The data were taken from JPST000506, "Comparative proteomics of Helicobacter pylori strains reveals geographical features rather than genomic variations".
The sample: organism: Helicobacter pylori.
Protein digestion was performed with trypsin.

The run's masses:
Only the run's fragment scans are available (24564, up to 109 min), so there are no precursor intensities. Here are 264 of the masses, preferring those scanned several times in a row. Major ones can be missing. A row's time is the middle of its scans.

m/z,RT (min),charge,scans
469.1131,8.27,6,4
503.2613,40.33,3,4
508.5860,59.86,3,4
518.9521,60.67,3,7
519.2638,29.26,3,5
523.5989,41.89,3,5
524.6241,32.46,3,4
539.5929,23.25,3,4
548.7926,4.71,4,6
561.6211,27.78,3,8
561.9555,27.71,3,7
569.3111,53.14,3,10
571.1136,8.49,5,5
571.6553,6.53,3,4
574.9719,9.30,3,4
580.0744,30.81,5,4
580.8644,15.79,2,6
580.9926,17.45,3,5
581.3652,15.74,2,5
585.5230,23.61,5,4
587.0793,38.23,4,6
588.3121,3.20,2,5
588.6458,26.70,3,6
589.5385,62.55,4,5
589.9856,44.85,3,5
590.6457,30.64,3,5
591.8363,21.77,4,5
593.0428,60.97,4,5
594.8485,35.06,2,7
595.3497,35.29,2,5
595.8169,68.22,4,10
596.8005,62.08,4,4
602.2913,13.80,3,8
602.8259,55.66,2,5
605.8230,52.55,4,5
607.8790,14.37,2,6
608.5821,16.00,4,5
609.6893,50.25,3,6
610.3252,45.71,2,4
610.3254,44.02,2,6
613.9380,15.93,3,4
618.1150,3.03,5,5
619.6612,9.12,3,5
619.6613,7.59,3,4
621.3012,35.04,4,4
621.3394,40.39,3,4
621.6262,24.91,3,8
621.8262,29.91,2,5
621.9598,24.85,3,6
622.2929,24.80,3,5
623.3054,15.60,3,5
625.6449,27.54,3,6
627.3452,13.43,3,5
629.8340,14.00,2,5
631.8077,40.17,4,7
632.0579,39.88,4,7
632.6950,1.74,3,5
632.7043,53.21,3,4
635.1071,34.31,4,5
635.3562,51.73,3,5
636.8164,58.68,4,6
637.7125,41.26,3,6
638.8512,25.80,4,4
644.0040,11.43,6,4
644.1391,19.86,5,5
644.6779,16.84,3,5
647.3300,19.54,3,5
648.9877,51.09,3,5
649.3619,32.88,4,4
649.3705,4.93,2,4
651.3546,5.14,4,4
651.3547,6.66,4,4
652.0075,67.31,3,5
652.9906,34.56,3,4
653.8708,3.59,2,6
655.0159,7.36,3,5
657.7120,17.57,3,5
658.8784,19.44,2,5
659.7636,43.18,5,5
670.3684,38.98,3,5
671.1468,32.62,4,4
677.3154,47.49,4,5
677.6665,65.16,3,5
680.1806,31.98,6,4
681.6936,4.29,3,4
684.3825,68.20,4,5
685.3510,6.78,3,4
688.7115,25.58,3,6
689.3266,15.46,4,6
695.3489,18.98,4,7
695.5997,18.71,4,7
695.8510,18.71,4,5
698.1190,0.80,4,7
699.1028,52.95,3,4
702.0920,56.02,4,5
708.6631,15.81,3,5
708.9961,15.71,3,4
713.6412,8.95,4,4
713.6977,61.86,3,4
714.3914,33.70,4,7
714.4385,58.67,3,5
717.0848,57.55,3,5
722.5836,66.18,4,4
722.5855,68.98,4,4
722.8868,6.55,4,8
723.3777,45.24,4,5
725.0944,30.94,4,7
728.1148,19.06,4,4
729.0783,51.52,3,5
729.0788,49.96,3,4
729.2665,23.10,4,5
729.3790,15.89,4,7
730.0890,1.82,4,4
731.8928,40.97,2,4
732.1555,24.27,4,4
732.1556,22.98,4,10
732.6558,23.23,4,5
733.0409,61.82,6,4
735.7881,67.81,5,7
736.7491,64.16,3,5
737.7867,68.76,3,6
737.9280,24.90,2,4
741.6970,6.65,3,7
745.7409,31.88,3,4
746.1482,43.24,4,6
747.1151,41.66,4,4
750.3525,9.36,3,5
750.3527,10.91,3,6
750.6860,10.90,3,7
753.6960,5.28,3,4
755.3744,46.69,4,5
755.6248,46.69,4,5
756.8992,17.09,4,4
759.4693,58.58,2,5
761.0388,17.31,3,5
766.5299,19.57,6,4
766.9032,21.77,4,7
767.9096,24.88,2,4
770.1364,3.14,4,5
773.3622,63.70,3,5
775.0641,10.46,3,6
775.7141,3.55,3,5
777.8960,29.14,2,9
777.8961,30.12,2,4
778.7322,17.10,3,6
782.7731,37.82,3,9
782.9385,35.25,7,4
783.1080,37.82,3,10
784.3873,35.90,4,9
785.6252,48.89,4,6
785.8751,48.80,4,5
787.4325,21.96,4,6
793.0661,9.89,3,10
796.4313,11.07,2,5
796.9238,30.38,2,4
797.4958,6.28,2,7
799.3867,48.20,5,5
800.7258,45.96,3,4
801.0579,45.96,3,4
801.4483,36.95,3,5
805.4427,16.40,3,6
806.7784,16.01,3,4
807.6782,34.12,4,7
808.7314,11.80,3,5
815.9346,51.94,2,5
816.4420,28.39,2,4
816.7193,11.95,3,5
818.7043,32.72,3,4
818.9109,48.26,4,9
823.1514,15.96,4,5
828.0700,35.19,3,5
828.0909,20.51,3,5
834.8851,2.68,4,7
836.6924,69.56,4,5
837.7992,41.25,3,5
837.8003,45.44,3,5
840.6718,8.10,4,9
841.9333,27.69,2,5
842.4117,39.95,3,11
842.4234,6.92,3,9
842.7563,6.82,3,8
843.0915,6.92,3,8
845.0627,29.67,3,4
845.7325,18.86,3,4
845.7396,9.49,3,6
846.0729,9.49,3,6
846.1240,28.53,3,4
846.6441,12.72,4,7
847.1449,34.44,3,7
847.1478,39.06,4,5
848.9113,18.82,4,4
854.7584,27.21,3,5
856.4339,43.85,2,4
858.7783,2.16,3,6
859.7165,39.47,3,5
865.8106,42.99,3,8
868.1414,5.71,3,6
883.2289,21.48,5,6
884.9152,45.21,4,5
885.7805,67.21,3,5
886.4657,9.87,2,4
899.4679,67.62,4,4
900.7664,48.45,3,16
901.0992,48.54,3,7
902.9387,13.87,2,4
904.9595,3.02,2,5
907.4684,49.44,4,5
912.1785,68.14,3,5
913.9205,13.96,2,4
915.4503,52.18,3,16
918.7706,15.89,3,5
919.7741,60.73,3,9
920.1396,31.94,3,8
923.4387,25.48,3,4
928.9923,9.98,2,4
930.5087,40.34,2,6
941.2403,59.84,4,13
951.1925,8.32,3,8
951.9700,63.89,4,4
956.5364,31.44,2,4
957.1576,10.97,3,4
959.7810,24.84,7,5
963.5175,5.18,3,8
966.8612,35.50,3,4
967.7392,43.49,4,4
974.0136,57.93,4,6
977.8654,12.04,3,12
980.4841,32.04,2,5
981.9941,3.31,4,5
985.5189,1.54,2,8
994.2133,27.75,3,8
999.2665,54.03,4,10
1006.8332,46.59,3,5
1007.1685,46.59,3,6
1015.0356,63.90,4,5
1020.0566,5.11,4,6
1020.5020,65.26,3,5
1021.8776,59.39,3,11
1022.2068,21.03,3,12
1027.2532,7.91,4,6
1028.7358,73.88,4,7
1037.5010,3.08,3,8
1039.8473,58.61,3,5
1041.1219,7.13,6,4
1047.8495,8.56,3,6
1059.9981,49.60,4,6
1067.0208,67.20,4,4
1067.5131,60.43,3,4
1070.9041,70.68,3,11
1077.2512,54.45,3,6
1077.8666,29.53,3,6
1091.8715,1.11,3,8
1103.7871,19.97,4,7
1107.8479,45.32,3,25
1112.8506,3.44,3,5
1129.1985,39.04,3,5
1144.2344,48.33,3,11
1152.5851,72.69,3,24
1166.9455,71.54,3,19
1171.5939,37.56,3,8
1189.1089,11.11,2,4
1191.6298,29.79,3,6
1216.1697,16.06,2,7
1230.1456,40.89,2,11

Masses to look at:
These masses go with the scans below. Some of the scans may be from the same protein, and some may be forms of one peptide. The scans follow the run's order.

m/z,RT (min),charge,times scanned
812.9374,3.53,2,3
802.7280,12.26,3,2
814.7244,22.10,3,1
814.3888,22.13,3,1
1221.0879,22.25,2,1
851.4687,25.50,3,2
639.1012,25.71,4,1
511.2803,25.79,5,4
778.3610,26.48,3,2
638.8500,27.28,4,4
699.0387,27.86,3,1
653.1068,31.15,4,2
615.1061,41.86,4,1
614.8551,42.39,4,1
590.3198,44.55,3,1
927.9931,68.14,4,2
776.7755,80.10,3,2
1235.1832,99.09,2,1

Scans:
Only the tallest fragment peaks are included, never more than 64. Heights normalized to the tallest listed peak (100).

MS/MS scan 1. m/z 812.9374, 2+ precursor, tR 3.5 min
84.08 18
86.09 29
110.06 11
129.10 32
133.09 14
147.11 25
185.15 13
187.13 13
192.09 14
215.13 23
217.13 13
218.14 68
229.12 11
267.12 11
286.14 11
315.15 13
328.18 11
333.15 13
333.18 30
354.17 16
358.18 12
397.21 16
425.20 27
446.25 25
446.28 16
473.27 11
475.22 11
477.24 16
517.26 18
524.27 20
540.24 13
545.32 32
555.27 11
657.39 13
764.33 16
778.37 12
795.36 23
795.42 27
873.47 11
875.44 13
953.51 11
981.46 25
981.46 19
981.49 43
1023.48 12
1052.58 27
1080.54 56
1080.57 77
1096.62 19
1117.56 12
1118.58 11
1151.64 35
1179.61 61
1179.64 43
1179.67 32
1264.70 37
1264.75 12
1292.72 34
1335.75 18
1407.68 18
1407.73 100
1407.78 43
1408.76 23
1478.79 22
Match: VN(-nh3)DIVRDWVVLDAK
Match confidence: 30%
Next best: none found
Source protein: Large ribosomal subunit protein uL13 (rplM, P56038), if the peptide is right
Identified fragments: y3 333.18 | a4 397.21 | b4 425.20 | b5 524.27 | y5 545.32 | y11^2 657.39 | b7-NH3 778.37 | b8 981.49 | b9 1080.54 | b10 1179.61 | a11 1264.70 | b11 1292.72 | b12 1407.73 | b13 1478.79

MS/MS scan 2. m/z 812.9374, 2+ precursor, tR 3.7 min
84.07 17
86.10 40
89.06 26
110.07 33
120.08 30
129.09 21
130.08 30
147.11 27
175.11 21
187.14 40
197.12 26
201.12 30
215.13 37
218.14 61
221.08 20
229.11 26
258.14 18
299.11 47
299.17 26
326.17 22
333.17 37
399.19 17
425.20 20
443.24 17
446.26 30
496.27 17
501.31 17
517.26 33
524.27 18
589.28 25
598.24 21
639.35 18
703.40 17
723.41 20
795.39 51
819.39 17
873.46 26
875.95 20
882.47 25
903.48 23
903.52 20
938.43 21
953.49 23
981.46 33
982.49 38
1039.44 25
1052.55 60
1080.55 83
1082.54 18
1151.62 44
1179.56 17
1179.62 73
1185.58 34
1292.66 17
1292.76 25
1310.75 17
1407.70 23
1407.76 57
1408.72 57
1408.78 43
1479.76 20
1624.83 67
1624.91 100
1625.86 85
Match: VN(-nh3)DIVRDWVVLDAK
Match confidence: 40%
Next best: none found
Source protein: Large ribosomal subunit protein uL13 (rplM, P56038), if the peptide is right
Identified fragments: y2-NH3 201.12 | y3 333.17 | b4 425.20 | y4 446.26 | a5 496.27 | b5 524.27 | b7 795.39 | b8 981.46 | a9 1052.55 | b9 1080.55 | a10 1151.62 | b10 1179.62 | b12 1407.70

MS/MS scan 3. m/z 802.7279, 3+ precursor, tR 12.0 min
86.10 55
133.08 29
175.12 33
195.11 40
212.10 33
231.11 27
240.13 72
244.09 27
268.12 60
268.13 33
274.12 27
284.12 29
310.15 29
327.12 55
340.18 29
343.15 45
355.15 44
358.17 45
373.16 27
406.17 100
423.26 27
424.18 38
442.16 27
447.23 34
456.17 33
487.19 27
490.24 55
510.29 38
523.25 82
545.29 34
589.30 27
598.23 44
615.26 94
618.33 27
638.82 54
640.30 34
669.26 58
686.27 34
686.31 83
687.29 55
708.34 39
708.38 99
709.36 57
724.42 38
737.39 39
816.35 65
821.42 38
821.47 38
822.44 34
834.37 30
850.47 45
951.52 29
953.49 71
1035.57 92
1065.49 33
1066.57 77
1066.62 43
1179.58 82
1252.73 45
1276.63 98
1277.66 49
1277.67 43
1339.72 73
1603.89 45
Match: QFNN(-nh3)QAFLIAPNDELYEQIR
Match confidence: 15%
Next best: QFNNQ(-nh3)AFLIAPNDELYEQIR, probability 10%; QFN(-nh3)NQAFLIAPNDELYEQIR, probability 10%
The site of the modification is ambiguous.
Source protein: Plasminogen-binding protein PgbA (pgbA, Q9ZLW8), if the peptide is right
Identified fragments, taking the likeliest candidate: imm(L/I) 86.10 | y1 175.12 | internal DEL 358.17 | b3-NH3 373.16 | b4 487.19 | y4 545.29 | b5-NH3 598.23 | b5 615.26 | y10^2 638.82 | b6-NH3 669.26 | b6 686.31 | y5 708.38 | y6 821.47 | y16-H2O^2 951.52 | y9 1179.58 | y10 1276.63

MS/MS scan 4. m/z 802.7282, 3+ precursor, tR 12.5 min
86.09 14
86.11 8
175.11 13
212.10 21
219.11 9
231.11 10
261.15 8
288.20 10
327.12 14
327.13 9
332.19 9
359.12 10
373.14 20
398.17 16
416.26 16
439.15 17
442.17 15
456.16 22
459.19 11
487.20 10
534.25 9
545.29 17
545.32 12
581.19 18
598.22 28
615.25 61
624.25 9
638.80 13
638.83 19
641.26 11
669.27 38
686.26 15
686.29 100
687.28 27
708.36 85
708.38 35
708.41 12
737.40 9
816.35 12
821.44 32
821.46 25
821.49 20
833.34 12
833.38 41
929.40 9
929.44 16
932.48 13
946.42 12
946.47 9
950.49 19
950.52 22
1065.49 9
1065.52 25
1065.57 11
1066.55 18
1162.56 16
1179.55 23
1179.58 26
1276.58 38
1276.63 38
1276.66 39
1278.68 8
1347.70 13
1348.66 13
Match: QFNN(-nh3)QAFLIAPNDELYEQIR
Match confidence: 25%
Next best: QFN(-nh3)NQAFLIAPNDELYEQIR, probability 20%; QFNNQ(-nh3)AFLIAPNDELYEQIR, probability 15%; Q(-nh3)FNNQAFLIAPNDELYEQIR, probability 5%
The site of the modification is ambiguous.
Source protein: Plasminogen-binding protein PgbA (pgbA, Q9ZLW8), if the peptide is right
Identified fragments, taking the likeliest candidate: y2 288.20 | internal NDE 359.12 | b3-NH3 373.14 | internal APND 398.17 | y3 416.26 | a4 459.19 | b4 487.20 | b5-NH3 598.22 | b5 615.25 | y10^2 638.80 | b6-NH3 669.27 | b6 686.29 | y5 708.36 | y6 821.46 | b8-NH3 929.40 | y7-H2O 932.48 | y7 950.49 | y8 1065.52 | y9-NH3 1162.56 | y9 1179.55 | y10 1276.63

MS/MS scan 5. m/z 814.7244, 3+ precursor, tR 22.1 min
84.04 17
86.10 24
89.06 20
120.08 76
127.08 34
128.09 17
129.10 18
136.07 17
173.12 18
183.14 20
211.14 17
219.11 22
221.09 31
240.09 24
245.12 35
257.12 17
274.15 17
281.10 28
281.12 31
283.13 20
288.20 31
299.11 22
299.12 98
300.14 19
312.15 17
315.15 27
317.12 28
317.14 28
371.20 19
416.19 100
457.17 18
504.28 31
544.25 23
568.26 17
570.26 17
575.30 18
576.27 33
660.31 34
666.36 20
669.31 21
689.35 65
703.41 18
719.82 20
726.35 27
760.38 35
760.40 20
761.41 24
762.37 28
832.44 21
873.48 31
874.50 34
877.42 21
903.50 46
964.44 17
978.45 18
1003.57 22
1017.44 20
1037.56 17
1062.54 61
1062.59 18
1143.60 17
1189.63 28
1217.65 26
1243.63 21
Match: PFNPFTDAKFAEGM(ox)LANASAQAK
Match confidence: 30%
Next best: NFNPFKDN(deam)GFAQGMLANASAQAK, probability 10%; N(deam)FNPFKDNGFAQGMLANASAQAK, probability 5%; NFNPFKDNGFAQGMLANASAQAK with an M+1 precursor, probability 5%
Identified fragments, taking the likeliest candidate: y1-H2O 129.10 | y5 504.28 | y7 689.35 | y8 760.40 | y9 873.48 | b16^2 877.42

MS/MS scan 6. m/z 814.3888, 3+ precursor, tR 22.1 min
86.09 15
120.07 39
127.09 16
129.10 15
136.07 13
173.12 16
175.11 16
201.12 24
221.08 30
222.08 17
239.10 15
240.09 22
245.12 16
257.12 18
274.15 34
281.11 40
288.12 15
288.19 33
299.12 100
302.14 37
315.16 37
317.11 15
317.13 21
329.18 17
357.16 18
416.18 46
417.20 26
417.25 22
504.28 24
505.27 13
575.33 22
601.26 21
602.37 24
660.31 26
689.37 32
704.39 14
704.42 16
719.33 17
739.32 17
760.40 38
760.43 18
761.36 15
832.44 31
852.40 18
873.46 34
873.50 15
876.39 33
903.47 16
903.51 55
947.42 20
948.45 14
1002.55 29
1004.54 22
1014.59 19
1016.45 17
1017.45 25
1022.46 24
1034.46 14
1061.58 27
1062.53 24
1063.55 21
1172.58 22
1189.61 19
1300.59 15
Match: NFNPFKDNGFAQGMLANASAQAK
Match confidence: 90%
Next best: none found
Source protein: a variant or close relative of Adhesin-binding fucosylated histo-blood group antigen (babB, Q7WV77)
Identified fragments: imm(L/I) 86.09 | y3-NH3 329.18 | y4 417.25 | y5 504.28 | y7 689.37 | b13^2 719.33 | y8 760.40 | y9 873.50 | y10 1004.54 | b9-H2O 1016.45 | b9-NH3 1017.45 | b9 1034.46 | y12-NH3 1172.58 | y12 1189.61

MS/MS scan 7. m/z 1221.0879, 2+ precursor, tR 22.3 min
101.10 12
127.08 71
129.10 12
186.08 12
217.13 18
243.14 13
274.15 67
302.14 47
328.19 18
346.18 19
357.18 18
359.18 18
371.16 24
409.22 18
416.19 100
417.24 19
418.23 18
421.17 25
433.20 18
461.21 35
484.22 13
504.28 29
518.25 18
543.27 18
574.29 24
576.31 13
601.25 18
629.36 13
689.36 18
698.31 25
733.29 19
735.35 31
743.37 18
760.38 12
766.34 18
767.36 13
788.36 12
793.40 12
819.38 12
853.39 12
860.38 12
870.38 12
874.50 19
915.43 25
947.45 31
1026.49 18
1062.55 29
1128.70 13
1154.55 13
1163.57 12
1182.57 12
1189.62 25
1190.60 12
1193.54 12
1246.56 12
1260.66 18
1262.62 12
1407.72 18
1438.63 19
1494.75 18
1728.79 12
The same neutral mass as scan 6, in a different charge state and at about the same time. The peaks in common include that scan's y4, y5 and y7.
Match: NFNPFKDNGFAQGMLANASAQAK
Match confidence: 90%
Next best: none found
Source protein: a variant or close relative of Adhesin-binding fucosylated histo-blood group antigen (babB, Q7WV77)
Identified fragments: y4 417.24 | y5 504.28 | y7 689.36 | y8-NH3 743.37 | y8 760.38 | y13 1260.66 | y14 1407.72

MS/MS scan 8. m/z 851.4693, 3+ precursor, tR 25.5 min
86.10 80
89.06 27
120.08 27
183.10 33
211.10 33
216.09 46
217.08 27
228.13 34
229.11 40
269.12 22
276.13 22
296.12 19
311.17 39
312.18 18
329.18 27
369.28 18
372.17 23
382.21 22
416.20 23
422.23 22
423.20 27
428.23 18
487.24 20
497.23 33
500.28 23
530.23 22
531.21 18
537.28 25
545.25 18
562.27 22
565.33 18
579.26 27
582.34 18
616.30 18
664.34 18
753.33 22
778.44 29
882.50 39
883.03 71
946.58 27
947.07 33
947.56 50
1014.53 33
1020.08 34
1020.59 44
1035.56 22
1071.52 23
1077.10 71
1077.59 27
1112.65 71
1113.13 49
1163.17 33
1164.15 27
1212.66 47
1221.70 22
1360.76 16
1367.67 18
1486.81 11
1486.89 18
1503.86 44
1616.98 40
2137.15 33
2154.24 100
Match: INTANFQFLFNLGLRMNLARAK
Match confidence: 90%
Next best: none found
Source protein: Adhesin-binding fucosylated histo-blood group antigen (babB, Q7WV77)
Identified fragments: imm(L/I) 86.10 | b2-NH3 211.10 | b3-H2O 311.17 | b3 329.18 | b4-H2O 382.21 | internal FQF 423.20 | b5-NH3 497.23 | y10^2 565.33 | y15^2 882.50 | y17^2 1020.08 | y18^2 1077.10 | y10-NH3 1112.65 | y13-NH3 1486.81 | y13 1503.86

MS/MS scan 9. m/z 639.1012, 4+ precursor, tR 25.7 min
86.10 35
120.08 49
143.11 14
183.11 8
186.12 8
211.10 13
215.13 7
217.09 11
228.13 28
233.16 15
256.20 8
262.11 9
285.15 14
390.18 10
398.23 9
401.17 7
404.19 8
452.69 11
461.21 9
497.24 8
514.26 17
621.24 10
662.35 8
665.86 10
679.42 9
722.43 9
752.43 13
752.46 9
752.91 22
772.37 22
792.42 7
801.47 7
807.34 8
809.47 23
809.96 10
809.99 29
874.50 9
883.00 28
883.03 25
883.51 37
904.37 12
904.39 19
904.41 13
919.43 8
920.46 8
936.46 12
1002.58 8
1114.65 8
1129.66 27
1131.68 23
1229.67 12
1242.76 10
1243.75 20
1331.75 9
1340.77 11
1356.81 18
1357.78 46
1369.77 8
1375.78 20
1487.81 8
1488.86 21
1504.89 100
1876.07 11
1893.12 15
Match: INTANFQFLFN(deam)LGLRMNLARAK
Match confidence: 60%
Next best: INTANFQFLFNLGLRMN(deam)LARAK, probability 15%
The site of the modification is ambiguous.
Source protein: Adhesin-binding fucosylated histo-blood group antigen (babB, Q7WV77), if the peptide is right
Identified fragments, taking the likeliest candidate: imm(L/I) 86.10 | imm(F) 120.08 | internal NFQ 390.18 | internal ANFQ 461.21 | b5-NH3 497.24 | b5 514.26 | y13^2 752.91 | b7-NH3 772.37 | y14^2 809.47 | y15-NH3^2 874.50 | y15^2 883.00 | y15^2 13C 883.51 | b8-NH3 919.43 | b8 936.46 | y10 1129.66 | y11 1242.76 | y12-NH3 1340.77 | y12 1357.78 | y13-NH3 1487.81

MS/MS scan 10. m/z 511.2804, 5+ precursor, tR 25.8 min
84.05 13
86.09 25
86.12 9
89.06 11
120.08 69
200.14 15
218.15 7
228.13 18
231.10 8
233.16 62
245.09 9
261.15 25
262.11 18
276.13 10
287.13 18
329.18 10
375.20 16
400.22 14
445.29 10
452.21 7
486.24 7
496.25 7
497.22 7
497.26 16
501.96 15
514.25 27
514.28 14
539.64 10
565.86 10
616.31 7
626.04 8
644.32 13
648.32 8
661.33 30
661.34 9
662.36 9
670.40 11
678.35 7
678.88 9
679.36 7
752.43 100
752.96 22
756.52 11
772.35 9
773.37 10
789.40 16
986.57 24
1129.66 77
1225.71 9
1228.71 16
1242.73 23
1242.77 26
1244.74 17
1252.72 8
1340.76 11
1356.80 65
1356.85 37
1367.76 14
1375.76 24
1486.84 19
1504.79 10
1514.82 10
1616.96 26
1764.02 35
Match: INTANFQFLFNLGLRMNLARAK
Match confidence: 99%
Next best: none found
Source protein: Adhesin-binding fucosylated histo-blood group antigen (babB, Q7WV77)
Identified fragments: imm(L/I) 86.09 | imm(F) 120.08 | a2 200.14 | y2 218.15 | internal NTA 287.13 | b3 329.18 | internal LFN 375.20 | b4 400.22 | y4 445.29 | b5-H2O 496.25 | y13^3 501.96 | b5 514.25 | y14^3 539.64 | b6 661.33 | y12-NH3^2 670.40 | y13^2 752.43 | b7-NH3 772.35 | b7 789.40 | y10 1129.66 | y11-NH3 1225.71 | y11 1242.73 | y12 1356.80 | y13-NH3 1486.84 | y14 1616.96 | y15 1764.02

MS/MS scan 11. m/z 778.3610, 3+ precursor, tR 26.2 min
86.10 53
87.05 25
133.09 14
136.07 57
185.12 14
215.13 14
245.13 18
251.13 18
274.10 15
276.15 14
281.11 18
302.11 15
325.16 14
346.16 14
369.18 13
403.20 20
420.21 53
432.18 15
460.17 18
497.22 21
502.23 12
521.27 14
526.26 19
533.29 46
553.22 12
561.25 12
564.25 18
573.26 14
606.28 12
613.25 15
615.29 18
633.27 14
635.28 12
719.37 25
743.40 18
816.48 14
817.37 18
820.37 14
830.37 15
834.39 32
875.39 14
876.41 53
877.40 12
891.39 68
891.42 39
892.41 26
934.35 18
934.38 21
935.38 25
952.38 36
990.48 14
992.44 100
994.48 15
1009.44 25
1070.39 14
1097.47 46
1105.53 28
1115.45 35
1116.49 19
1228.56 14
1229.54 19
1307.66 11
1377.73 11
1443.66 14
Match: TPFMSDWSYLITGDGEIGSEK
Match confidence: 99%
Next best: none found
Source protein: a variant or close relative of Lipopolysaccharide biosynthesis protein (NCTC13094_00884, A0A377RRI9)
Identified fragments: imm(L/I) 86.10 | y2 276.15 | y3-NH3 346.16 | y4 420.21 | y5 533.29 | b5 564.25 | y8-NH3 817.37 | y8 834.39 | y16-H2O^2 876.41 | y9 891.39 | b8-H2O 934.38 | b8-H2O 13C 935.38 | b8 952.38 | y10 992.44 | y11 1105.53 | b9 1115.45

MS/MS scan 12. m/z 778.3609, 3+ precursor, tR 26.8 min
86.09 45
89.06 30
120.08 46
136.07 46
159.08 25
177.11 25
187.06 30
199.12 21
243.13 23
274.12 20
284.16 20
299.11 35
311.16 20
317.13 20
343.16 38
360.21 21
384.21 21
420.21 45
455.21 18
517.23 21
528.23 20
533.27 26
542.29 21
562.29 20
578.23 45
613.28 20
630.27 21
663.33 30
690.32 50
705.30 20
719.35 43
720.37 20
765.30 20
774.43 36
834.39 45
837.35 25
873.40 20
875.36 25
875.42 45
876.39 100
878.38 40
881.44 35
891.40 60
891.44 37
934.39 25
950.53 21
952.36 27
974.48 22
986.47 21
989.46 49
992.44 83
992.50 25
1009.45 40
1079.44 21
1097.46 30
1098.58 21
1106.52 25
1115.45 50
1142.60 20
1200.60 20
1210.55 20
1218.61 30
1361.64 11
Same precursor as scan 11. The peaks in common include that scan's b9, y4, y8, y9 and y10.
Match: TPFMSDWSYLITGDGEIGSEK
Match confidence: 90%
Next best: none found
Source protein: a variant or close relative of Lipopolysaccharide biosynthesis protein (NCTC13094_00884, A0A377RRI9)
Identified fragments: imm(F) 120.08 | y4 420.21 | y7 719.35 | y8 834.39 | y9-H2O 873.40 | y9 891.40 | b8-H2O 934.39 | y10 992.44 | b9-H2O 1097.46 | b9 1115.45 | y12-H2O 1200.60 | y12 1218.61

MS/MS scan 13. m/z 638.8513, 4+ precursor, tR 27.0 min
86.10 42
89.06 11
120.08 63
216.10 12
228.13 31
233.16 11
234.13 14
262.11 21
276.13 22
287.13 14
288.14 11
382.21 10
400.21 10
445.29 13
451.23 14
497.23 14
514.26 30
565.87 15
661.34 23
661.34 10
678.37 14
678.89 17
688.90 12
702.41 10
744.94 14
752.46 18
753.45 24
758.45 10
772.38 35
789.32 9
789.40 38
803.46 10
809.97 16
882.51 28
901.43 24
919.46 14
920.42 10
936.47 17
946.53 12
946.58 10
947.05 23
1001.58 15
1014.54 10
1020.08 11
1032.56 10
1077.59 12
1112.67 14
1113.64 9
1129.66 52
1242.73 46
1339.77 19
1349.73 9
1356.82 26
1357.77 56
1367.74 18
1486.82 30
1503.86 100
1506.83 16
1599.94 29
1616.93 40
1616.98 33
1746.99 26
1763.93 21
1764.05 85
Same neutral mass as scan 8, in a different charge state, but 2 min later. Recurring here: that scan's y13, y15^2 and y17^2.
Match: INTANFQFLFNLGLRMNLARAK
Match confidence: 90%
Next best: none found
Source protein: Adhesin-binding fucosylated histo-blood group antigen (babB, Q7WV77)
Identified fragments: imm(L/I) 86.10 | internal NT 216.10 | internal FQ 276.13 | b4-H2O 382.21 | y4 445.29 | b5-NH3 497.23 | b5 514.26 | b6 661.34 | y12^2 678.89 | b7 789.40 | y7 803.46 | y15^2 882.51 | b8 936.47 | y16^2 946.53 | y17^2 1020.08 | y10 1129.66 | y11 1242.73 | y12-NH3 1339.77 | y13-NH3 1486.82 | y13 1503.86 | y14-NH3 1599.94 | y14 1616.93 | y15-NH3 1746.99

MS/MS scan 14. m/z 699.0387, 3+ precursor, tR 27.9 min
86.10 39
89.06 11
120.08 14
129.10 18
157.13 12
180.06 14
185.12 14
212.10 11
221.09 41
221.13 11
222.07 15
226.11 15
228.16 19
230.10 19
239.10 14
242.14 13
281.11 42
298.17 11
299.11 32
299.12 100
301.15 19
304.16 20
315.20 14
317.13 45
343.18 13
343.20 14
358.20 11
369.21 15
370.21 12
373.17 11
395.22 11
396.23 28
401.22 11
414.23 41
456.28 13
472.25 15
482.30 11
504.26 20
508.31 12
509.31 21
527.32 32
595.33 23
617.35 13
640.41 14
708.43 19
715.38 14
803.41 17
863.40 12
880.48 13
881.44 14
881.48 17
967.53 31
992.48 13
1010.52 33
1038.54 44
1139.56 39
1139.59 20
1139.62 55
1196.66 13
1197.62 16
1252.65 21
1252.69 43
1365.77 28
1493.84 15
Match: (cam)-VVSFPQALSVEYTLLEDK
Match confidence: 40%
Next best: none found
Source protein: RNA-binding protein (BIZ48_06950, A0A0J8H538), if the peptide is right
Identified fragments: imm(L/I) 86.10 | a1 129.10 | a3 315.20 | b3 343.20 | y3-H2O 373.17 | b4-H2O 472.25 | y4 504.26 | y5 617.35 | b6 715.38 | y14^2 803.41 | b8-H2O 881.48 | y8-H2O 992.48 | y8 1010.52 | b11-NH3 1197.62

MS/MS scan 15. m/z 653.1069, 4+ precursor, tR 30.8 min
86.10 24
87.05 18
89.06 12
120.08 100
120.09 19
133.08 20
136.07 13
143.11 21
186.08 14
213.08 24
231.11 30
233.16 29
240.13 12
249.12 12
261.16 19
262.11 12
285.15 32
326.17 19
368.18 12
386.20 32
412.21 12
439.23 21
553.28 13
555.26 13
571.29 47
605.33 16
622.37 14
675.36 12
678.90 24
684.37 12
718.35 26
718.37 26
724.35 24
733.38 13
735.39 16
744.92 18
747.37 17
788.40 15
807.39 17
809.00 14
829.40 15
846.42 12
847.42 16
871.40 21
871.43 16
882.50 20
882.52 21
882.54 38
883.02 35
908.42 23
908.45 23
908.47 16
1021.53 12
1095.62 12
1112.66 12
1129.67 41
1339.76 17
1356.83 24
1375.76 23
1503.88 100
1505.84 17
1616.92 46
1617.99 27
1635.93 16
Match: (cam)-INTANFQFLFNLGLRMNLARAK
Match confidence: 40%
Next best: none found
Source protein: Adhesin-binding fucosylated histo-blood group antigen (babB, Q7WV77), if the peptide is right
Identified fragments: imm(L/I) 86.10 | b3 386.20 | b4-H2O 439.23 | b5-H2O 553.28 | b5 571.29 | y12^2 678.90 | b6 718.35 | b7-NH3 829.40 | b7 846.42 | y15^2 882.52 | y15^2 13C 883.02 | y10 1129.67 | y12-NH3 1339.76 | y13 1503.88 | y14 1616.92

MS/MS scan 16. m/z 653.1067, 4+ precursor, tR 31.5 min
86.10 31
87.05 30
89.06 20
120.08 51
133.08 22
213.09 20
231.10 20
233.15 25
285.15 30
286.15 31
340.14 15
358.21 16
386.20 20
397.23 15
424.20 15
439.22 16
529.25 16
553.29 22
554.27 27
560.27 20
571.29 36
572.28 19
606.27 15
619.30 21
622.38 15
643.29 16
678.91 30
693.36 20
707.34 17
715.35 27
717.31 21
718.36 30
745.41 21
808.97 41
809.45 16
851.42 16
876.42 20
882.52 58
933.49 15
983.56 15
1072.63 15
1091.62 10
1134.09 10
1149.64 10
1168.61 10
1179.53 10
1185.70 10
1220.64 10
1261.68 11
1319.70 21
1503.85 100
Match: (cam)-INTANFQFLFNLGLRMNLARAK
Match confidence: 40%
Next best: none found
Source protein: Adhesin-binding fucosylated histo-blood group antigen (babB, Q7WV77), if the peptide is right
Identified fragments: imm(F) 120.08 | b2 285.15 | a3 358.21 | b3 386.20 | b4-H2O 439.22 | b5-NH3 554.27 | b5 571.29 | y12^2 678.91 | b6 718.36 | y14^2 808.97 | y15^2 882.52 | y9 1072.63 | y13 1503.85

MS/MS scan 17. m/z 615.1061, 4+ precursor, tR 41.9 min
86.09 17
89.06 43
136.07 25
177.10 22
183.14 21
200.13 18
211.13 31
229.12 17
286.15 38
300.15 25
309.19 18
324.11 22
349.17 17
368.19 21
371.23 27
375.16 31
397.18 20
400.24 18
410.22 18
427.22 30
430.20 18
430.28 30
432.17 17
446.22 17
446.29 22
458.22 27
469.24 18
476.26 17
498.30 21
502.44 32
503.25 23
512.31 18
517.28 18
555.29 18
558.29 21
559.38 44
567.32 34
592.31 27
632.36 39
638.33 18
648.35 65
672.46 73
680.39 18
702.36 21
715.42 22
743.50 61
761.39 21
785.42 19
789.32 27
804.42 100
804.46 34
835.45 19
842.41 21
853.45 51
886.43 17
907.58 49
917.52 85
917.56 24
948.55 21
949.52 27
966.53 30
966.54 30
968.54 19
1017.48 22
Match: KAHQSLSTIPLSSSLYAIISVLK with an M+1 precursor
Match confidence: 45%
Next best: KAHQSLSTIPISSSLYAIISVLK with an M+1 precursor, probability 45%
Mass alone cannot separate the I and L versions.
Source protein: 50S ribosomal protein L22 (HK440_03265, A0AAE7DU84)
Identified fragments, taking the likeliest candidate: b7-NH3^2 368.19 | b8^2 427.22 | y4 446.29 | y5 559.38 | b12^2 632.36 | b6-NH3 648.35 | y6 672.46 | y7 743.50 | b8-H2O 835.45 | b8 853.45 | b18^2 949.52 | b9 966.53

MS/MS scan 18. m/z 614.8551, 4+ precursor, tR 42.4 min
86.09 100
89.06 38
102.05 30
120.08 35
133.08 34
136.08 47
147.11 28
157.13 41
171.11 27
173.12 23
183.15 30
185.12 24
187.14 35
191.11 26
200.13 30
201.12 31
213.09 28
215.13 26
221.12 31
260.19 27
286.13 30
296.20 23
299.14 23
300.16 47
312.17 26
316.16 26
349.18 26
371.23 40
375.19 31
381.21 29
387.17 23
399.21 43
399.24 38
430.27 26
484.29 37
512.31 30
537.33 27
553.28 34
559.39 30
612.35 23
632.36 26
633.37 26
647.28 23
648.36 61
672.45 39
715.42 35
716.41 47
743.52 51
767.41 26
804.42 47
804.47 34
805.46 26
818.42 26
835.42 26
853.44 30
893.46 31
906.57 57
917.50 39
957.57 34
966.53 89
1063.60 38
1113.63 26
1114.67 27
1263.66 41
Match: KAHQSLSTIPLSSSLYAIISVLK
Match confidence: 45%
Next best: KAHQSLSTIPISSSLYAIISVLK, probability 45%
Mass alone cannot separate the I and L versions.
Source protein: 50S ribosomal protein L22 (HK440_03265, A0AAE7DU84)
Identified fragments, taking the likeliest candidate: imm(L/I) 86.09 | imm(Y) 136.08 | b12^2 632.36 | y6 672.45 | b15-NH3^2 767.41 | b8 853.44 | y8 906.57 | b9 966.53 | b10 1063.60

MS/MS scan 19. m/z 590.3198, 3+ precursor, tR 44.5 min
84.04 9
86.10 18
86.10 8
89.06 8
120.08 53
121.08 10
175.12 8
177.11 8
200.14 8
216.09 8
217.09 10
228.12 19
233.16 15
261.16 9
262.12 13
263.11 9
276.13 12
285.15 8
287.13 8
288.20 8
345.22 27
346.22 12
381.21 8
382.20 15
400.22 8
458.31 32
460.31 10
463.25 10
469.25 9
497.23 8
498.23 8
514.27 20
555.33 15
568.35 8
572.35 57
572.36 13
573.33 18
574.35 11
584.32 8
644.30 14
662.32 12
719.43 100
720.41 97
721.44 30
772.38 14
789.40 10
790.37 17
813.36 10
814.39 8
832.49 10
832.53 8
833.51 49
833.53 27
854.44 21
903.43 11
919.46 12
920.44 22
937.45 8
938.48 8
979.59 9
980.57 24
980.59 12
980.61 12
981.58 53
Match: INTANFQFLFNLGLR with an M+1 precursor
Match confidence: 45%
Next best: INTANFQ(deam)FLFNLGLR, probability 15%; INTAN(deam)FQFLFNLGLR, probability 15%; INTANFQFLFN(deam)LGLR, probability 5%
Source protein: Adhesin-binding fucosylated histo-blood group antigen (babB, Q7WV77), if the peptide is right
Identified fragments, taking the likeliest candidate: imm(L/I) 86.10 | y1 175.12 | internal NTA 287.13 | y2 288.20 | b4-H2O 382.20 | b4 400.22 | y4 458.31 | b5-NH3 497.23 | b5 514.27 | y5-NH3 555.33 | y5 572.35 | prec-NH3^3 584.32 | b6-NH3 644.30 | y6 719.43 | b7-NH3 772.38 | b7 789.40 | y7 832.49 | y7 13C 833.51 | y8 979.59 | y8 13C 980.59

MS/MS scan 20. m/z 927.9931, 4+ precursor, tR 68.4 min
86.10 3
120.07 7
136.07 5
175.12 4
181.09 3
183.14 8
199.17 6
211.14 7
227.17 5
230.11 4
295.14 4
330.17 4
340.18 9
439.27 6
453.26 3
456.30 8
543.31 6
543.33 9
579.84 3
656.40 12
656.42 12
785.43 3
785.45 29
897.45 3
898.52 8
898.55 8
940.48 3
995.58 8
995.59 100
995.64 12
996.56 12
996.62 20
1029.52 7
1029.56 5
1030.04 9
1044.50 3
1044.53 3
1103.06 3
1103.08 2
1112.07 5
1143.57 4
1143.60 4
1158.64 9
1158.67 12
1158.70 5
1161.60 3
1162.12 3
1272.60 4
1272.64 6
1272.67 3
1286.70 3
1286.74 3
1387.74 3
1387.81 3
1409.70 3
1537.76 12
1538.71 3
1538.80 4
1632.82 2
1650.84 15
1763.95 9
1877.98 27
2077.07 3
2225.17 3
Match: LLAEAFDHFVEHQLINPTFVTQYPIEISPLAR
Match confidence: 90%
Next best: none found
Source protein: Lysine--tRNA ligase (lysS, P56126)
Identified fragments: imm(L/I) 86.10 | y4-NH3 439.27 | y4 456.30 | y5 543.33 | y10^2 579.84 | y6 656.42 | y7 785.45 | b8 897.45 | y8 898.55 | y9 995.59 | b18-H2O^2 1029.52 | b18-NH3^2 1030.04 | b9 1044.53 | b19-H2O^2 1103.06 | b19^2 1112.07 | b10 1143.57 | y10 1158.64 | b20^2 1161.60 | b11 1272.64 | y11 1286.70 | y12 1387.74 | b12 1409.70 | b13 1537.76 | b14-H2O 1632.82 | b14 1650.84 | b15 1763.95 | b16 1877.98

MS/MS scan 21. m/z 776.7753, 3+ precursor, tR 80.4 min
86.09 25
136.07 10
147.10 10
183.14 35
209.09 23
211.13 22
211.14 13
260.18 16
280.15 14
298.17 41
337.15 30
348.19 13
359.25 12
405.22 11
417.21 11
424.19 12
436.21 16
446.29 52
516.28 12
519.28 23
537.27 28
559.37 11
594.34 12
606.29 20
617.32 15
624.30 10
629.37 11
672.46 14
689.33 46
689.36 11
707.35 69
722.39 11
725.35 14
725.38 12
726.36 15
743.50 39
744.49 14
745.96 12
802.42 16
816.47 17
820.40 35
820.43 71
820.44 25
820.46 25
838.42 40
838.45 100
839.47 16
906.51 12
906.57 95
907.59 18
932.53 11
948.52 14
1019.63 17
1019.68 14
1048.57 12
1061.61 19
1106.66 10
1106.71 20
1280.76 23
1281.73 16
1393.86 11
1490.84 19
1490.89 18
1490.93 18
Match: AHQSLSTIPLSSSLYAIISVLK
Match confidence: 50%
Next best: AHQSLSTIPISSSLYAIISVLK, probability 50%
Mass alone cannot separate the I and L versions.
Source protein: 50S ribosomal protein L22 (HK440_03265, A0AAE7DU84)
Identified fragments, taking the likeliest candidate: imm(L/I) 86.09 | imm(Y) 136.07 | internal IP 211.14 | internal LYA 348.19 | b4 424.19 | y4 446.29 | b10-NH3^2 516.28 | b5-H2O 519.28 | b5 537.27 | b6-H2O 606.29 | b6 624.30 | y6 672.46 | b7-H2O 707.35 | b7 725.35 | y7 743.50 | y14^2 745.96 | b8-H2O 820.43 | b8 838.45 | y8 906.57 | y9 1019.63 | b10 1048.57 | y10 1106.66 | y12 1280.76 | y14 1490.89

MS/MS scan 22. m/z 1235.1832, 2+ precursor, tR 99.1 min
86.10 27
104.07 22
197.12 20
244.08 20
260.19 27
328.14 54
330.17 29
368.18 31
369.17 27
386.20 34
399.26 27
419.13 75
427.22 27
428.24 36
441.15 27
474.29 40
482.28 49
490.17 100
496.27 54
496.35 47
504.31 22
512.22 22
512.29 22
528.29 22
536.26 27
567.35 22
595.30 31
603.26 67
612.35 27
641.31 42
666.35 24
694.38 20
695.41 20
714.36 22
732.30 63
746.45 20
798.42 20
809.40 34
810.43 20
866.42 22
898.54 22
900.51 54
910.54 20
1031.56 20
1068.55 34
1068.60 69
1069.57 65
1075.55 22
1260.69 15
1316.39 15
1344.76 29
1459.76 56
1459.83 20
Match: GVQTLLDAVIDYLPAPTEVVDIK
Match confidence: 90%
Next best: none found
Source protein: Elongation factor G (fusA, P56002)
Identified fragments: imm(L/I) 86.10 | y2 260.19 | b4-NH3 369.17 | b4 386.20 | y4 474.29 | b8 798.42 | y8 900.51 | y10 1068.60 | y12 1344.76 | y13 1459.76

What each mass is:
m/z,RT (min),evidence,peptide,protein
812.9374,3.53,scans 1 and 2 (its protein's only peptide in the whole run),VN(-nh3)DIVRDWVVLDAK (only a guess),"rplM, if the peptide is right (rests on one peptide)"
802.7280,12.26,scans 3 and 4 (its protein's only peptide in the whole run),QFNN(-nh3)QAFLIAPNDELYEQIR (only a guess),"pgbA, if the peptide is right (rests on one peptide)"
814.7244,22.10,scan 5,PFNPFTDAKFAEGM(ox)LANASAQAK (only a guess),-
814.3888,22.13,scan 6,NFNPFKDNGFAQGMLANASAQAK,a variant or close relative of babB
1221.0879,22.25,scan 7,NFNPFKDNGFAQGMLANASAQAK,a variant or close relative of babB
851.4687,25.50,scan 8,INTANFQFLFNLGLRMNLARAK,babB
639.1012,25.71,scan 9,INTANFQFLFN(deam)LGLRMNLARAK (uncertain),"babB, if the peptide is right"
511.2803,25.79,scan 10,INTANFQFLFNLGLRMNLARAK,babB
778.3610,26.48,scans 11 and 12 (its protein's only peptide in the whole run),TPFMSDWSYLITGDGEIGSEK,a variant or close relative of Lipopolysaccharide biosynthesis protein (A0A377RRI9) (rests on one peptide)
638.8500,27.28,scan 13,INTANFQFLFNLGLRMNLARAK,babB
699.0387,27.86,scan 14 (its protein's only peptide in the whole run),(cam)-VVSFPQALSVEYTLLEDK (only a guess),"RNA-binding protein (A0A0J8H538), if the peptide is right (rests on one peptide)"
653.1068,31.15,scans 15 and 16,(cam)-INTANFQFLFNLGLRMNLARAK (only a guess),"babB, if the peptide is right"
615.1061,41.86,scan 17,KAHQSLSTIPLSSSLYAIISVLK with an M+1 precursor (I or L uncertain),50S ribosomal protein L22 (A0AAE7DU84)
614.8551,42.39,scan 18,KAHQSLSTIPLSSSLYAIISVLK (I or L uncertain),50S ribosomal protein L22 (A0AAE7DU84)
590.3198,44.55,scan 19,INTANFQFLFNLGLR with an M+1 precursor (only a guess),"babB, if the peptide is right"
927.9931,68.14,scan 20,LLAEAFDHFVEHQLINPTFVTQYPIEISPLAR,lysS
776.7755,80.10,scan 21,AHQSLSTIPLSSSLYAIISVLK (I or L uncertain),50S ribosomal protein L22 (A0AAE7DU84)
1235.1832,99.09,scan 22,GVQTLLDAVIDYLPAPTEVVDIK,fusA

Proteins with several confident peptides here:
- Scans 6, 7, 8, 10 and 13: 2 peptides of Adhesin-binding fucosylated histo-blood group antigen (babB, Q7WV77) or of its close relatives. Scans 9, 15, 16 and 19 may belong here too.
- Scans 17, 18 and 21: 2 peptides of 50S ribosomal protein L22 (HK440_03265, A0AAE7DU84). These scans cover residues 169-191 of its 218 residues.